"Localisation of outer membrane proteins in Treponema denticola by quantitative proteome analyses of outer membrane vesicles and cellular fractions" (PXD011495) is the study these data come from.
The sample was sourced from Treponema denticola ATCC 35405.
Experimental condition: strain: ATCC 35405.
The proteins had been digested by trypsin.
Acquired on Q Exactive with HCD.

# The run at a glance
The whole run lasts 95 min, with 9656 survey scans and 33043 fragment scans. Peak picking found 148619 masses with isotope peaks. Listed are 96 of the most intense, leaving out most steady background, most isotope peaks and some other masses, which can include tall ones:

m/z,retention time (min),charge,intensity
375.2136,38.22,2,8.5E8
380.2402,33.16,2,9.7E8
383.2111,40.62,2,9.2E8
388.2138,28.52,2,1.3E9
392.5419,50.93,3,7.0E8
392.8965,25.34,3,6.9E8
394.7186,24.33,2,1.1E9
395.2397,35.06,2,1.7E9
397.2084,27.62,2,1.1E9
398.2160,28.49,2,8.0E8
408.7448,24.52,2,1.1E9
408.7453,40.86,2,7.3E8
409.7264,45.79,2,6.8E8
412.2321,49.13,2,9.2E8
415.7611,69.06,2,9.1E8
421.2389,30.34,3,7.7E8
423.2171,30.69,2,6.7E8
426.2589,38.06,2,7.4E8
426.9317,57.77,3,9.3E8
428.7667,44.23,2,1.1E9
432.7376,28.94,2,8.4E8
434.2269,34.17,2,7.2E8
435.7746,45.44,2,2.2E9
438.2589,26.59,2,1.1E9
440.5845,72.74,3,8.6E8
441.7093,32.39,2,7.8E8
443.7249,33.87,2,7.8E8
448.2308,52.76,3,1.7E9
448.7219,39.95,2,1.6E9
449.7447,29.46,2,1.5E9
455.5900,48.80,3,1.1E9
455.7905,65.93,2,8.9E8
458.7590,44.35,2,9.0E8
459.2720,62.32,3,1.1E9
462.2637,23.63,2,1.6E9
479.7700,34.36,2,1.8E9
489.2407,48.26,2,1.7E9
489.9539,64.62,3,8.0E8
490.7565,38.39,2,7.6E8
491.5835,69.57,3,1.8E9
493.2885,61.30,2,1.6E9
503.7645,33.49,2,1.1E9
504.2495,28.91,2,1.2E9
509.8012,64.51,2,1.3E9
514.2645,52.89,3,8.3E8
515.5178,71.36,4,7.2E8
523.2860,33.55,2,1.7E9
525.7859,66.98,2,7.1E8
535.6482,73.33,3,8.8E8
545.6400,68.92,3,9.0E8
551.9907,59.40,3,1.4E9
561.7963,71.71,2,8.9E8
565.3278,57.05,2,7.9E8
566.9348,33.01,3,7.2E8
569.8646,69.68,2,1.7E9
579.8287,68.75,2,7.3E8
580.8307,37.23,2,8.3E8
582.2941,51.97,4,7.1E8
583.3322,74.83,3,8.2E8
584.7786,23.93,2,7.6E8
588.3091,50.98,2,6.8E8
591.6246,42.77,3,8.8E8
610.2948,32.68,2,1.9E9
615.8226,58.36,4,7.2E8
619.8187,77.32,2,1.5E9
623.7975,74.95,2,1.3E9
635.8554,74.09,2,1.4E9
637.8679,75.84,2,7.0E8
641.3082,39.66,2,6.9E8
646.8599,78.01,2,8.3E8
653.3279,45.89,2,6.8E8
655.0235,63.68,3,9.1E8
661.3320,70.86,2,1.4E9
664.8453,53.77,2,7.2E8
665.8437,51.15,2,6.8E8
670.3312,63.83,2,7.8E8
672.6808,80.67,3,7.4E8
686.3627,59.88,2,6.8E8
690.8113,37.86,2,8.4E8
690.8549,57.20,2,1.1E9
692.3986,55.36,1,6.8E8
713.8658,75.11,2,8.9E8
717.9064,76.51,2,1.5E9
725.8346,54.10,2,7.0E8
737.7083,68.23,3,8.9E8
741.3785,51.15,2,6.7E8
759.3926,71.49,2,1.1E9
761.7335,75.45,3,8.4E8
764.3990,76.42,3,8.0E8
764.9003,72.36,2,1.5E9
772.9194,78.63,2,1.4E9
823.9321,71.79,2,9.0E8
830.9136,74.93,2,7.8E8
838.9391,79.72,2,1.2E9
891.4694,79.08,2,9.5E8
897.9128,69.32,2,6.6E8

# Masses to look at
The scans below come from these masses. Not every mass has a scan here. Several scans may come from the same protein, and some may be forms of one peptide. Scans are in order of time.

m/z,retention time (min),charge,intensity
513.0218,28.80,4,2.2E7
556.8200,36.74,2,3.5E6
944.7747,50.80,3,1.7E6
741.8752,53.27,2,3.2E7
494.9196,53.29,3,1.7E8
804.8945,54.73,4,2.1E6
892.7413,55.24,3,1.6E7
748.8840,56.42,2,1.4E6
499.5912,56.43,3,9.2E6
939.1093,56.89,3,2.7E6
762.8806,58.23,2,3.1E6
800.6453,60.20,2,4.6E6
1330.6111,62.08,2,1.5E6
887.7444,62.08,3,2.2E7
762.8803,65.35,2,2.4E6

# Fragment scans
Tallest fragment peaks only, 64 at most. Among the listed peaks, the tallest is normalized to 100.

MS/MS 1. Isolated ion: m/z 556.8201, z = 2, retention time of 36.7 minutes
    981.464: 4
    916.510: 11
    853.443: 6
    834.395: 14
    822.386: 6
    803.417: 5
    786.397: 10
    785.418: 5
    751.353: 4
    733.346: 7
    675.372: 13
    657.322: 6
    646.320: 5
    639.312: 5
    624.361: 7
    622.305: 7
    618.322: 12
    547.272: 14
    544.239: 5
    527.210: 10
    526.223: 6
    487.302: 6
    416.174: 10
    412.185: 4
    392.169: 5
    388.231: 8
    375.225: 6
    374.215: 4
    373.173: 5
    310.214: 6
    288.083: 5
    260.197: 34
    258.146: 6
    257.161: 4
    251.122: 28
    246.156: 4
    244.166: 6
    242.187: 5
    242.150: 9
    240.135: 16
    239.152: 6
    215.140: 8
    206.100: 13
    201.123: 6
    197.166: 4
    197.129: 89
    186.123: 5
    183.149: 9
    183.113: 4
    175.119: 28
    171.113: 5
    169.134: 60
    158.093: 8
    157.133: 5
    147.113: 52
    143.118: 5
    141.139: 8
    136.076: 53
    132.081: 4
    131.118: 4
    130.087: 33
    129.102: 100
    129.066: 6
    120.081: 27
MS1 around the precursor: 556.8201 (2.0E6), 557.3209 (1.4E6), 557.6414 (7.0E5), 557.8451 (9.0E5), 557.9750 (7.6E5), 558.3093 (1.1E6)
Sequence: (+26)-VAIQKGDDIK [85%]
Source protein: Pyruvate ferredoxin/flavodoxin oxidoreductase family protein (TDE_0665, Q73PY0)
Peak labels: 129.10 y1-H2O, 130.09 y1-NH3, 147.11 y1, 169.13 a2, 197.13 b2, 242.19 y2-H2O, 260.20 y2, 288.08 int(GDD), 310.21 b3, 375.23 y3, 547.27 y5, 675.37 y6, 785.42 y7-H2O, 786.40 y7-NH3, 853.44 b8, 916.51 y8

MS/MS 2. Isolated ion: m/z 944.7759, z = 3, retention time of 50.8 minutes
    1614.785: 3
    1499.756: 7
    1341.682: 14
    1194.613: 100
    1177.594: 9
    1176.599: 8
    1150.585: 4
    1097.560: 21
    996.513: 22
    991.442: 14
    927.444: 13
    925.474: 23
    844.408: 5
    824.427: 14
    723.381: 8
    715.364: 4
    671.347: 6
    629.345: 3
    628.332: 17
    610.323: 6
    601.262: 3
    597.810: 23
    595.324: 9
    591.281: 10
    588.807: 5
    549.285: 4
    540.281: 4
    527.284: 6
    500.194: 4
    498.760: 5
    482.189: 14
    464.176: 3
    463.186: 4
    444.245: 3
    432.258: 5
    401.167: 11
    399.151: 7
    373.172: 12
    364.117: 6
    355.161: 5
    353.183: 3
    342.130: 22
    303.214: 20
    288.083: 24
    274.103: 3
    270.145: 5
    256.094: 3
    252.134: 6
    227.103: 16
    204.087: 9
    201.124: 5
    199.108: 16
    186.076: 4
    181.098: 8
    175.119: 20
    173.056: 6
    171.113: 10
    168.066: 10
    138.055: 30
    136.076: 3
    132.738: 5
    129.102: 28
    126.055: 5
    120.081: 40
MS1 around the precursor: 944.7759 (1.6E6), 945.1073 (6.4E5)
Sequence: GDDIKVSEM(ox)PEDGTFPTATTQYEKR via the M+1 peak [99%]
Source protein: Pyruvate ferredoxin/flavodoxin oxidoreductase family protein (TDE_0665, Q73PY0)
Peak labels: 120.08 immonium F, 136.08 immonium Y, 171.11 int(PT-CO), 173.06 b2, 175.12 y1, 181.10 int(PT-H2O), 199.11 int(PT), 227.10 int(PE), 252.13 int(PTA-H2O), 256.09 int(DGT-H2O), 270.15 int(PTA), 274.10 int(DGT), 288.08 b3, 303.21 y2, 342.13 int(PED), 364.12 int(SEM(ox)), 373.17 a4, 399.15 int(PEDG), 401.17 b4, 432.26 y3, 444.25 int(KVSE), 463.19 int(VSEM(ox)), 498.76 y8²⁺, 540.28 y9-H2O²⁺, 549.29 y9²⁺, 588.81 y10-H2O²⁺, 595.32 y4, 597.81 y10²⁺, 610.32 b6-H2O, 628.33 b6, 671.35 y11²⁺, 715.36 b7, 723.38 y5, 824.43 y6, 844.41 b8, 925.47 y7, 927.44 b9-CH4SO, 991.44 b9, 996.51 y8, 1097.56 y9, 1176.60 y10-H2O, 1177.59 y10-NH3, 1194.61 y10, 1341.68 y11, 1499.76 y13, 1614.79 y14

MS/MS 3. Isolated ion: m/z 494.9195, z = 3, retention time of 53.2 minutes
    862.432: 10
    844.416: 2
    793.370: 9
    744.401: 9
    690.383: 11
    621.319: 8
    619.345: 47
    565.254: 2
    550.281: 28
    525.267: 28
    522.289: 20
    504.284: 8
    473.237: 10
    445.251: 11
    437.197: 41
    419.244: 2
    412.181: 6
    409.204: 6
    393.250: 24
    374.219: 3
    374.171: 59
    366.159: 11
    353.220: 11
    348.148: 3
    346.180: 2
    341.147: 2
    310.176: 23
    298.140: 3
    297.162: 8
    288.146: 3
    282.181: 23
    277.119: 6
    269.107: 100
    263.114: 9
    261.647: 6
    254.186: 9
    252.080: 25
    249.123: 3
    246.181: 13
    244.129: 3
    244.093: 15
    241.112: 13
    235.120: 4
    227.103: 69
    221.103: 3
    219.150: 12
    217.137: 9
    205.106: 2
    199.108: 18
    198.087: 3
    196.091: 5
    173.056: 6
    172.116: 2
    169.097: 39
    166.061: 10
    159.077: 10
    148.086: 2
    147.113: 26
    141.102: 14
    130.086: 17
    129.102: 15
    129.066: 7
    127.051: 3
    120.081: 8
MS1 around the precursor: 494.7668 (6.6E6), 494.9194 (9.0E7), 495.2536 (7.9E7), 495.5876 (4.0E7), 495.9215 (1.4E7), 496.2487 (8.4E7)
Sequence: MHPAIAGDAPEFVK [99%]
Source protein: Pyruvate ferredoxin/flavodoxin oxidoreductase family protein (TDE_0665, Q73PY0)
Peak labels: 120.08 immonium F, 129.07 int(AG), 129.10 y1-H2O, 130.09 y1-NH3, 141.10 int(PA-CO), 147.11 y1, 169.10 int(PA), 173.06 int(GD), 199.11 int(PE-CO), 227.10 int(PE), 235.12 int(HP), 241.11 a2, 244.09 int(AGD), 246.18 y2, 249.12 int(EF-CO), 261.65 y4²⁺, 269.11 b2, 277.12 int(EF), 282.18 int(PAI), 298.14 int(APE), 310.18 y5²⁺, 341.15 int(GDAP), 348.15 b3-H2O, 353.22 int(PAIA), 366.16 b3, 374.17 int(PEF), 393.25 y3, 409.20 a4, 437.20 b4, 473.24 int(PEFV), 504.28 y4-H2O, 522.29 y4, 525.27 int(PAIAGD), 550.28 b5, 619.35 y5, 621.32 b6, 690.38 y6, 793.37 b8, 844.42 y8-H2O, 862.43 y8

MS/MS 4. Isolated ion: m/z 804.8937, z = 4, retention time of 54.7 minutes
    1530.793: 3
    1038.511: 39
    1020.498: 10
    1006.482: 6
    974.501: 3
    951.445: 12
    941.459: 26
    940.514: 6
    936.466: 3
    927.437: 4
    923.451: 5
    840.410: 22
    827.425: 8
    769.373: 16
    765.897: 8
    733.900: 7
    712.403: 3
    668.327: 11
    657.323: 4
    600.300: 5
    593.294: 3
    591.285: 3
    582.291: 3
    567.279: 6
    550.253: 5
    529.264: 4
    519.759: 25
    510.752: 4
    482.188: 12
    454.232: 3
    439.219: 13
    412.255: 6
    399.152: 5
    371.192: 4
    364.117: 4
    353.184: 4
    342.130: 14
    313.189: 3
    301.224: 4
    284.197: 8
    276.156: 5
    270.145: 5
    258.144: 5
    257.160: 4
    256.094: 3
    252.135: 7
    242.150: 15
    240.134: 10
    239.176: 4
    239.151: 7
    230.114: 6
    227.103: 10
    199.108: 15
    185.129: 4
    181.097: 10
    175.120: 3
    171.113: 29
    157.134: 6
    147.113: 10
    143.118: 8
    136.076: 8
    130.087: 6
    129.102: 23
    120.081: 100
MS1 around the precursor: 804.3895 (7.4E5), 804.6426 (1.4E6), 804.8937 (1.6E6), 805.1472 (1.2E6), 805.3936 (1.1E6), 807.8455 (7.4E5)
Sequence: VAIQKGDDIKVSEM(ox)PEDGTFPTATTQYEK via the M+2 peak [99%]
Source protein: Pyruvate ferredoxin/flavodoxin oxidoreductase family protein (TDE_0665, Q73PY0)
Peak labels: 120.08 immonium F, 129.10 y1-H2O, 130.09 y1-NH3, 136.08 immonium Y, 143.12 a2, 147.11 y1, 157.13 int(AI-CO), 171.11 b2, 181.10 int(PT-H2O), 185.13 int(AI), 199.11 int(PT), 227.10 int(PE), 230.11 int(TQ), 242.15 int(IQ), 252.14 int(PTA-H2O), 257.16 int(QK), 258.14 y2-H2O, 270.15 int(PTA), 276.16 y2, 284.20 b3, 313.19 int(AIQ), 342.13 int(PED), 364.12 int(SEM(ox)), 371.19 int(PTAT), 399.15 int(PEDG), 412.26 b4, 439.22 y3, 510.75 y9-H2O²⁺, 519.76 y9²⁺, 550.25 y4-NH3, 567.28 y4, 593.29 y10²⁺, 600.30 int(PTATTQ), 668.33 y5, 712.40 b7, 765.90 b14²⁺, 769.37 y6, 827.43 b8, 840.41 y7, 923.45 y8-H2O, 936.47 b17²⁺, 940.51 b9, 941.46 y8, 1006.48 b19-H2O²⁺, 1020.50 y9-H2O, 1038.51 y9, 1530.79 b14

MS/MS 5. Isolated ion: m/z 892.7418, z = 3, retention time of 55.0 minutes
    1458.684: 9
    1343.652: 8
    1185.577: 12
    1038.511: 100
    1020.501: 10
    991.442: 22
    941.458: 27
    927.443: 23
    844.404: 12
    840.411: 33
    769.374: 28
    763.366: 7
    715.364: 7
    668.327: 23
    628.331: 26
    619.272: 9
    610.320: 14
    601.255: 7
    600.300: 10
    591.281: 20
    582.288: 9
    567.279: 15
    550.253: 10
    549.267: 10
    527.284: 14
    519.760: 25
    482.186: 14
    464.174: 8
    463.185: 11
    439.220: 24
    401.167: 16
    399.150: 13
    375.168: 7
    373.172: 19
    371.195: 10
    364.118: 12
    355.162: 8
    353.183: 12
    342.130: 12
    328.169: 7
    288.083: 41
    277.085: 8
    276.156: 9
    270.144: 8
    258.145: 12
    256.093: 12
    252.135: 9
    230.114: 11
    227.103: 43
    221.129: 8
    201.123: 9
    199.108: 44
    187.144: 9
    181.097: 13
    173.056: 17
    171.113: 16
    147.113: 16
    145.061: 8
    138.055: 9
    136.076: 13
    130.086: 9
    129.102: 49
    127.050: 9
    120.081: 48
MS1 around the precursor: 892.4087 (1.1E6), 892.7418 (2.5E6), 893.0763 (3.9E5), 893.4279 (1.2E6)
Sequence: GDDIKVSEM(ox)PEDGTFPTATTQYEK via the M+1 peak [99%]
Source protein: Pyruvate ferredoxin/flavodoxin oxidoreductase family protein (TDE_0665, Q73PY0)
Peak labels: 120.08 immonium F, 129.10 y1-H2O, 130.09 y1-NH3, 136.08 immonium Y, 145.06 a2, 147.11 y1, 171.11 int(PT-CO), 173.06 b2, 181.10 int(PT-H2O), 199.11 int(PT), 227.10 int(PE), 230.11 int(TQ), 252.14 int(PTA-H2O), 258.15 y2-H2O, 270.14 int(PTA), 276.16 y2, 277.09 int(EM(ox)), 288.08 b3, 342.13 int(PED), 364.12 int(SEM(ox)), 371.20 int(PTAT), 373.17 a4, 399.15 int(PEDG), 401.17 b4, 439.22 y3, 463.19 int(VSEM(ox)), 519.76 y9²⁺, 549.27 y4-H2O, 550.25 y4-NH3, 567.28 y4, 600.30 int(PTATTQ), 610.32 b6-H2O, 628.33 b6, 668.33 y5, 715.36 b7, 769.37 y6, 840.41 y7, 844.40 b8, 927.44 b9-CH4SO, 941.46 y8, 991.44 b9, 1020.50 y9-H2O, 1038.51 y9, 1185.58 y10, 1343.65 y12, 1458.68 y13

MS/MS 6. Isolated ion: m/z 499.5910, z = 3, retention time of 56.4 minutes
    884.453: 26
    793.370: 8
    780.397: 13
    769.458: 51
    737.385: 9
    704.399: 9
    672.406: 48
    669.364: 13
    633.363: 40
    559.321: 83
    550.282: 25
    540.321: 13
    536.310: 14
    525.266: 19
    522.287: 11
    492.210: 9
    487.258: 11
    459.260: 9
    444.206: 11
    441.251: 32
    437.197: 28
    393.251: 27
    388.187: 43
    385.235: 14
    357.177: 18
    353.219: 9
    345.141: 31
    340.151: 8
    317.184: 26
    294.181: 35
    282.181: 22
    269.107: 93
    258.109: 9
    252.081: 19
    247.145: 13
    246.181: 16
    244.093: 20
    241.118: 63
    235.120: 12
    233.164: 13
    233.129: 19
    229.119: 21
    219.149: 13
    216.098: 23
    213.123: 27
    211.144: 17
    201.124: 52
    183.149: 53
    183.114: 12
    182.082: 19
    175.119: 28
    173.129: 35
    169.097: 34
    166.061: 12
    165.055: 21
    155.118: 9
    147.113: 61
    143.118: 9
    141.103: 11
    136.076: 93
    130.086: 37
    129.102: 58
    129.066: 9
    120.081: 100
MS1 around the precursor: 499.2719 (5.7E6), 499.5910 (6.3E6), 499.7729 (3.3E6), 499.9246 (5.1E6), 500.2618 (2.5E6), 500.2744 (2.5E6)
Compared with scan 3, this peptide measures about 14.01 Da heavier. Recurring here: that scan's b2, b4, b5, b8, y1, y2 and y3. Shifted by that mass, divided by the ion's charge: scan 3's y4 to 536.31, y5 to 633.36, y5²⁺ to 317.18, y6 to 704.40.
Sequence: MHPAIAGDAPE(me)FVK [90%]
Source protein: Pyruvate ferredoxin/flavodoxin oxidoreductase family protein (TDE_0665, Q73PY0)
Peak labels: 120.08 immonium F, 129.10 y1-H2O, 130.09 y1-NH3, 147.11 y1, 244.09 int(AGD), 246.18 y2, 269.11 b2, 282.18 int(PAI), 317.18 y5²⁺, 353.22 int(PAIA), 357.18 int(IAGD), 388.19 b8-H2O²⁺, 393.25 y3, 437.20 b4, 487.26 int(PE(me)FV), 522.29 a5, 525.27 int(PAIAGD), 536.31 y4, 550.28 b5, 633.36 y5, 704.40 y6, 793.37 b8

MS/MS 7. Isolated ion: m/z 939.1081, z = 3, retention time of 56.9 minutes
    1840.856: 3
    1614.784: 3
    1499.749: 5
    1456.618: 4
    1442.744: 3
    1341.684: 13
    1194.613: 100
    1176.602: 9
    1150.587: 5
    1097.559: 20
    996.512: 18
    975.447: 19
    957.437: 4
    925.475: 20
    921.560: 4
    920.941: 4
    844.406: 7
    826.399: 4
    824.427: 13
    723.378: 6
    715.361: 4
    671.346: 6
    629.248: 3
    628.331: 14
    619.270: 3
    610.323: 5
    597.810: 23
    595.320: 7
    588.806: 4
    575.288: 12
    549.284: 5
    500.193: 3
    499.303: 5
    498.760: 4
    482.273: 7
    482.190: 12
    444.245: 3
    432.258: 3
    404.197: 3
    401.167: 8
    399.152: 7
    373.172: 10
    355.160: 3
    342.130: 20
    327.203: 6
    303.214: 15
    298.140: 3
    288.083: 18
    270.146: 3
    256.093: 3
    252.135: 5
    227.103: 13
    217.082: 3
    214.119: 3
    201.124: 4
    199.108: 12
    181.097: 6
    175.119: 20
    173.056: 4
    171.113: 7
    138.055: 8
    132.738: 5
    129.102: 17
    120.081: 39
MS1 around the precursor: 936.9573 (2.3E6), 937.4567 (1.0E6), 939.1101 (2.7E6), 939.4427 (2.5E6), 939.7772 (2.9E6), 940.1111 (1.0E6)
Sequence: GDDIKVSEMPEDGTFPTATTQYEKR [99%]
Source protein: Pyruvate ferredoxin/flavodoxin oxidoreductase family protein (TDE_0665, Q73PY0)
Peak labels: 120.08 immonium F, 171.11 int(PT-CO), 173.06 b2, 175.12 y1, 181.10 int(PT-H2O), 199.11 int(PT), 217.08 int(SE), 227.10 int(PE), 252.14 int(PTA-H2O), 270.15 int(PTA), 288.08 b3, 303.21 y2, 342.13 int(PED), 373.17 a4, 399.15 int(PEDG), 401.17 b4, 432.26 y3, 444.25 int(KVSE), 498.76 y8²⁺, 549.28 y9²⁺, 588.81 y10-H2O²⁺, 595.32 y4, 597.81 y10²⁺, 610.32 b6-H2O, 628.33 b6, 671.35 y11²⁺, 715.36 b7, 723.38 y5, 824.43 y6, 826.40 b8-H2O, 844.41 b8, 920.94 y16²⁺, 925.48 y7, 957.44 b9-H2O, 975.45 b9, 996.51 y8, 1097.56 y9, 1176.60 y10-H2O, 1194.61 y10, 1341.68 y11, 1456.62 b14-H2O, 1499.75 y13, 1614.78 y14

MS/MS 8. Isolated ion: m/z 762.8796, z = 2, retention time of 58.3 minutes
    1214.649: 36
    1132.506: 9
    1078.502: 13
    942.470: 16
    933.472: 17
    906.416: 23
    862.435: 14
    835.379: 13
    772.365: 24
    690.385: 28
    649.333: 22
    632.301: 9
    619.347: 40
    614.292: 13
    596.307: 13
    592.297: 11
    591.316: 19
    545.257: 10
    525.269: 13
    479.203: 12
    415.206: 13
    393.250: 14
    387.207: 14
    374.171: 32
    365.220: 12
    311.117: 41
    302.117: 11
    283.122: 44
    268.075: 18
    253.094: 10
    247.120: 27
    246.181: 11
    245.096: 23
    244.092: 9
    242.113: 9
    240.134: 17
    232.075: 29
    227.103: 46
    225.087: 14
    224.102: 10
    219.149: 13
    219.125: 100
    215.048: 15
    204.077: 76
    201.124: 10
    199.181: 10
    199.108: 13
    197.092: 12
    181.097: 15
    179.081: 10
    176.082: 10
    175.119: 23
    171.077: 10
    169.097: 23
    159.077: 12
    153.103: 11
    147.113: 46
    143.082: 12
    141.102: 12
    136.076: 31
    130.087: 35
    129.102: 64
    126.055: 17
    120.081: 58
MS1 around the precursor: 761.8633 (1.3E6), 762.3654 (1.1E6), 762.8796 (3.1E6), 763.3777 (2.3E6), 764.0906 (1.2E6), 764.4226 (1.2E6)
Compared with scan 3, the neutral mass is about 42.01 Da heavier. The peaks in common include that scan's y1, y2, y3, y5, y6 and y8. Shifted by that mass: scan 3's b2 to 311.12, b4 to 479.20, b5 to 592.30, b8 to 835.38.
Sequence: (ac)-MHPAIAGDAPEFVK [75%]
Source protein: Pyruvate ferredoxin/flavodoxin oxidoreductase family protein (TDE_0665, Q73PY0), if the peptide is right
Peak labels: 120.08 immonium F, 129.10 y1-H2O, 130.09 y1-NH3, 147.11 y1, 244.09 int(AGD), 246.18 y2, 283.12 a2, 311.12 b2, 374.17 int(PEF), 393.25 y3, 479.20 b4, 525.27 int(PAIAGD), 592.30 b5, 619.35 y5, 690.39 y6, 835.38 b8, 862.44 y8, 906.42 b9, 933.47 y9, 1132.51 b11, 1214.65 y12

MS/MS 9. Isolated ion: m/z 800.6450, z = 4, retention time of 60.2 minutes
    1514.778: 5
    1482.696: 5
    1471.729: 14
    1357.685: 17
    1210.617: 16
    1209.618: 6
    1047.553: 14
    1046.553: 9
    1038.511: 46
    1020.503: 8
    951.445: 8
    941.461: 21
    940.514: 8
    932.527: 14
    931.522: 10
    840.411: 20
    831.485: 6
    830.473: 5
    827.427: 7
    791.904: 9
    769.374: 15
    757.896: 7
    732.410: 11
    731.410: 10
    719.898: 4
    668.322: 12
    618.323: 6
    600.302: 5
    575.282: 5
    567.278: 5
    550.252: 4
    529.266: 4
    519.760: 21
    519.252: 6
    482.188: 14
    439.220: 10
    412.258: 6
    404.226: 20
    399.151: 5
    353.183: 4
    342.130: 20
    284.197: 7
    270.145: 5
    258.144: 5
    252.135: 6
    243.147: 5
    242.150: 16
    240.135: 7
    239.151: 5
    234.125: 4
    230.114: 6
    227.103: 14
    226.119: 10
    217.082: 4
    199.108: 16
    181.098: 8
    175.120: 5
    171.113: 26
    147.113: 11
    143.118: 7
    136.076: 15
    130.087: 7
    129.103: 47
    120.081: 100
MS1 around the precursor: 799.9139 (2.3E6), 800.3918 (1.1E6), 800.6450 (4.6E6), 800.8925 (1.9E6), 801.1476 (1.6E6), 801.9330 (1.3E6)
Sequence: VAIQKGDDIKVSEMPEDGTFPTATTQYEK via the M+1 peak [99%]
Source protein: Pyruvate ferredoxin/flavodoxin oxidoreductase family protein (TDE_0665, Q73PY0)
Peak labels: 120.08 immonium F, 129.10 y1-H2O, 130.09 y1-NH3, 136.08 immonium Y, 143.12 a2, 147.11 y1, 171.11 b2, 181.10 int(PT-H2O), 199.11 int(PT), 217.08 int(SE), 227.10 int(PE), 230.11 int(TQ), 242.15 int(IQ), 252.14 int(PTA-H2O), 258.14 y2-H2O, 270.15 int(PTA), 284.20 b3, 342.13 int(PED), 399.15 int(PEDG), 412.26 b4, 439.22 y3, 519.76 y9²⁺, 550.25 y4-NH3, 567.28 y4, 600.30 int(PTATTQ), 668.32 y5, 757.90 b14²⁺, 769.37 y6, 827.43 b8, 840.41 y7, 940.51 b9, 941.46 y8, 1020.50 y9-H2O, 1038.51 y9, 1514.78 b14

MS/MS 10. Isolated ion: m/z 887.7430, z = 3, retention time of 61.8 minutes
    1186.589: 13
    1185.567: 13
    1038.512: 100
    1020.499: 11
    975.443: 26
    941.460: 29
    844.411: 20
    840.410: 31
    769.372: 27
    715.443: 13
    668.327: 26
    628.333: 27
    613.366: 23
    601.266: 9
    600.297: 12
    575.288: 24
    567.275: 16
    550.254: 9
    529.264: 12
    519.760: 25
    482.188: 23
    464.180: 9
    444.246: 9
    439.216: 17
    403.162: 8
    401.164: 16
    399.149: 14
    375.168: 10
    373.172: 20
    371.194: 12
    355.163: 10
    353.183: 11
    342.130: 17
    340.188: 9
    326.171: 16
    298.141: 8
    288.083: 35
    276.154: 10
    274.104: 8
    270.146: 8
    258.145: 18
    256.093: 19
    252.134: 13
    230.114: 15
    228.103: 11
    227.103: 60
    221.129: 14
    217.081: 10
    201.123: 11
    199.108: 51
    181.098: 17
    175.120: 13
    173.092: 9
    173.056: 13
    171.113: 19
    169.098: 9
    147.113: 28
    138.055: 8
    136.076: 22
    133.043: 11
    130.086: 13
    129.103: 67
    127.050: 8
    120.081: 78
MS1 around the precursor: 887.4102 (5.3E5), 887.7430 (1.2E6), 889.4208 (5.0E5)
Sequence: GDDIKVSEMPEDGTFPTATTQYEK via the M+2 peak [99%]
Source protein: Pyruvate ferredoxin/flavodoxin oxidoreductase family protein (TDE_0665, Q73PY0)
Peak labels: 120.08 immonium F, 129.10 y1-H2O, 130.09 y1-NH3, 136.08 immonium Y, 147.11 y1, 171.11 int(PT-CO), 173.06 b2, 173.09 int(TA), 181.10 int(PT-H2O), 199.11 int(PT), 217.08 int(SE), 227.10 int(PE), 230.11 int(TQ), 252.13 int(PTA-H2O), 256.09 int(DGT-H2O), 258.15 y2-H2O, 270.15 int(PTA), 274.10 int(DGT), 276.15 y2, 288.08 b3, 342.13 int(PED), 371.19 int(PTAT), 373.17 a4, 399.15 int(PEDG), 401.16 b4, 439.22 y3, 444.25 int(KVSE), 519.76 y9²⁺, 529.26 b5, 550.25 y4-NH3, 567.28 y4, 600.30 int(PTATTQ), 601.27 b11²⁺, 628.33 b6, 668.33 y5, 769.37 y6, 840.41 y7, 844.41 b8, 941.46 y8, 975.44 b9, 1020.50 y9-H2O, 1038.51 y9, 1185.57 y10, 1186.59 y21²⁺

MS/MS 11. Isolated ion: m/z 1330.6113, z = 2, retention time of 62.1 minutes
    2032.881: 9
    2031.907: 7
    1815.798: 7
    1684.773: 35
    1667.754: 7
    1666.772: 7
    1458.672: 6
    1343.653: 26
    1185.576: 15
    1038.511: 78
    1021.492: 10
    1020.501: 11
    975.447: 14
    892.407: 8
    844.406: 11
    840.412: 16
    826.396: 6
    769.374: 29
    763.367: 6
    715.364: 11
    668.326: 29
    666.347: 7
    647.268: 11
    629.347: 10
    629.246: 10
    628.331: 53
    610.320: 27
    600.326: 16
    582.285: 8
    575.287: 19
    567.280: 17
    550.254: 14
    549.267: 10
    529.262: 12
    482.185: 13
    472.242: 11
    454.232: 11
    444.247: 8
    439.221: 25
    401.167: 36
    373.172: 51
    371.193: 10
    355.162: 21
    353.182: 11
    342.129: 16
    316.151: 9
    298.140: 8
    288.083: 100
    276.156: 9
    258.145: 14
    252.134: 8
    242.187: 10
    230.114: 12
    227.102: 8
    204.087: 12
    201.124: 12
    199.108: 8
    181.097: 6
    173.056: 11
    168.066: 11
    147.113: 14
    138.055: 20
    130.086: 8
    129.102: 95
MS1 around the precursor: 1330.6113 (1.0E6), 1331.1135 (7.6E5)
Sequence: GDDIKVSEMPEDGTFPTATTQYEK via the M+1 peak [99%]
Source protein: Pyruvate ferredoxin/flavodoxin oxidoreductase family protein (TDE_0665, Q73PY0)
Peak labels: 129.10 y1-H2O, 130.09 y1-NH3, 147.11 y1, 173.06 b2, 181.10 int(PT-H2O), 199.11 int(PT), 227.10 int(PE), 230.11 int(TQ), 242.19 int(IK), 258.15 y2-H2O, 276.16 y2, 288.08 b3, 298.14 int(VSE-H2O), 316.15 int(VSE), 342.13 int(PED), 371.19 int(PTAT), 373.17 a4, 401.17 b4, 439.22 y3, 444.25 int(KVSE), 472.24 int(DDIK), 529.26 b5, 549.27 y4-H2O, 550.25 y4-NH3, 567.28 y4, 610.32 b6-H2O, 628.33 b6, 647.27 int(PEDGTF), 668.33 y5, 715.36 b7, 769.37 y6, 826.40 b8-H2O, 840.41 y7, 844.41 b8, 975.45 b9, 1020.50 y9-H2O, 1021.49 y9-NH3, 1038.51 y9, 1185.58 y10, 1343.65 y12, 1458.67 y13, 1666.77 y15-H2O, 1667.75 y15-NH3, 1684.77 y15, 1815.80 y16

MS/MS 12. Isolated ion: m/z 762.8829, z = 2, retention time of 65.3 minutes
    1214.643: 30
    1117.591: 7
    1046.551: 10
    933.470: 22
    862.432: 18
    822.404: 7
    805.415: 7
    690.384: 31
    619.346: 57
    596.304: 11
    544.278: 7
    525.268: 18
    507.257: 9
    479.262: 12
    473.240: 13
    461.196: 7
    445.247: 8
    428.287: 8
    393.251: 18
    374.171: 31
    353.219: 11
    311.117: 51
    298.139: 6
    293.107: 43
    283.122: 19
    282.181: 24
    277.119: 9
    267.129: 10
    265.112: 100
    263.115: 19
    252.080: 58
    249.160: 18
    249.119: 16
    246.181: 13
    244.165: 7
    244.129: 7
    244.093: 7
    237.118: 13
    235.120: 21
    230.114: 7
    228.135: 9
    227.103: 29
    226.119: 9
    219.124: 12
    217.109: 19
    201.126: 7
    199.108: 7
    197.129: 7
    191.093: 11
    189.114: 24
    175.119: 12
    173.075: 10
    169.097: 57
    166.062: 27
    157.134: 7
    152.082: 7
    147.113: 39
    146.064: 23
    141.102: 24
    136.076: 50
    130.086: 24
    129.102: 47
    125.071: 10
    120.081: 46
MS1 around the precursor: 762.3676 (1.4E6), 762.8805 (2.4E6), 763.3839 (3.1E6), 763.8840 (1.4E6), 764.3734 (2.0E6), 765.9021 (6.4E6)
Relative to scan 3, this peptide measures about 42.01 Da heavier. The peaks in common include scan 3's y1, y2, y3, y5, y6 and y8. Moved by the same mass: scan 3's b2 to 311.12.
Sequence: (+26)-M(ox)HPAIAGDAPEFVK [85%]
Source protein: Pyruvate ferredoxin/flavodoxin oxidoreductase family protein (TDE_0665, Q73PY0)
Peak labels: 120.08 immonium F, 129.10 y1-H2O, 130.09 y1-NH3, 146.06 a1, 147.11 y1, 244.09 int(AGD), 246.18 y2, 282.18 int(PAI), 283.12 a2, 293.11 b2-H2O, 298.14 int(APE), 311.12 b2, 353.22 int(PAIA), 374.17 int(PEF), 393.25 y3, 461.20 b4-H2O, 473.24 int(PEFV), 525.27 int(PAIAGD), 619.35 y5, 690.38 y6, 805.42 y7, 862.43 y8, 933.47 y9, 1046.55 y10, 1117.59 y11, 1214.64 y12

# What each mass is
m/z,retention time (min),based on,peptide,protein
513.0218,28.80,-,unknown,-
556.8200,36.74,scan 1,(+26)-VAIQKGDDIK,Pyruvate ferredoxin/flavodoxin oxidoreductase family protein (Q73PY0)
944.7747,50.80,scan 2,GDDIKVSEM(ox)PEDGTFPTATTQYEKR via the M+1 peak,Pyruvate ferredoxin/flavodoxin oxidoreductase family protein (Q73PY0)
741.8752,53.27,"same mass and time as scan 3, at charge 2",MHPAIAGDAPEFVK,Pyruvate ferredoxin/flavodoxin oxidoreductase family protein (Q73PY0)
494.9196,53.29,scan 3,MHPAIAGDAPEFVK,Pyruvate ferredoxin/flavodoxin oxidoreductase family protein (Q73PY0)
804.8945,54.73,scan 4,VAIQKGDDIKVSEM(ox)PEDGTFPTATTQYEK via the M+2 peak,Pyruvate ferredoxin/flavodoxin oxidoreductase family protein (Q73PY0)
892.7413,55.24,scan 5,GDDIKVSEM(ox)PEDGTFPTATTQYEK via the M+1 peak,Pyruvate ferredoxin/flavodoxin oxidoreductase family protein (Q73PY0)
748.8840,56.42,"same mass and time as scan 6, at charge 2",MHPAIAGDAPE(me)FVK,Pyruvate ferredoxin/flavodoxin oxidoreductase family protein (Q73PY0)
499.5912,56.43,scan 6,MHPAIAGDAPE(me)FVK,Pyruvate ferredoxin/flavodoxin oxidoreductase family protein (Q73PY0)
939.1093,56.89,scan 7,GDDIKVSEMPEDGTFPTATTQYEKR,Pyruvate ferredoxin/flavodoxin oxidoreductase family protein (Q73PY0)
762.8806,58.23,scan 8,(ac)-MHPAIAGDAPEFVK (uncertain),"Pyruvate ferredoxin/flavodoxin oxidoreductase family protein (Q73PY0), if the peptide is right"
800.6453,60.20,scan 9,VAIQKGDDIKVSEMPEDGTFPTATTQYEK via the M+1 peak,Pyruvate ferredoxin/flavodoxin oxidoreductase family protein (Q73PY0)
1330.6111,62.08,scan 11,GDDIKVSEMPEDGTFPTATTQYEK via the M+1 peak,Pyruvate ferredoxin/flavodoxin oxidoreductase family protein (Q73PY0)
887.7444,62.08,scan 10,GDDIKVSEMPEDGTFPTATTQYEK via the M+2 peak,Pyruvate ferredoxin/flavodoxin oxidoreductase family protein (Q73PY0)
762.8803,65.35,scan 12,(+26)-M(ox)HPAIAGDAPEFVK,Pyruvate ferredoxin/flavodoxin oxidoreductase family protein (Q73PY0)

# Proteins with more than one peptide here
- Scans 1, 2, 3, 4, 5, 6, 7, 9, 10, 11 and 12: 5 peptides of Pyruvate ferredoxin/flavodoxin oxidoreductase family protein (TDE_0665, Q73PY0). These scans cover residues 635-648 and 654-683 of its 1186 residues. Scan 8 may belong here too.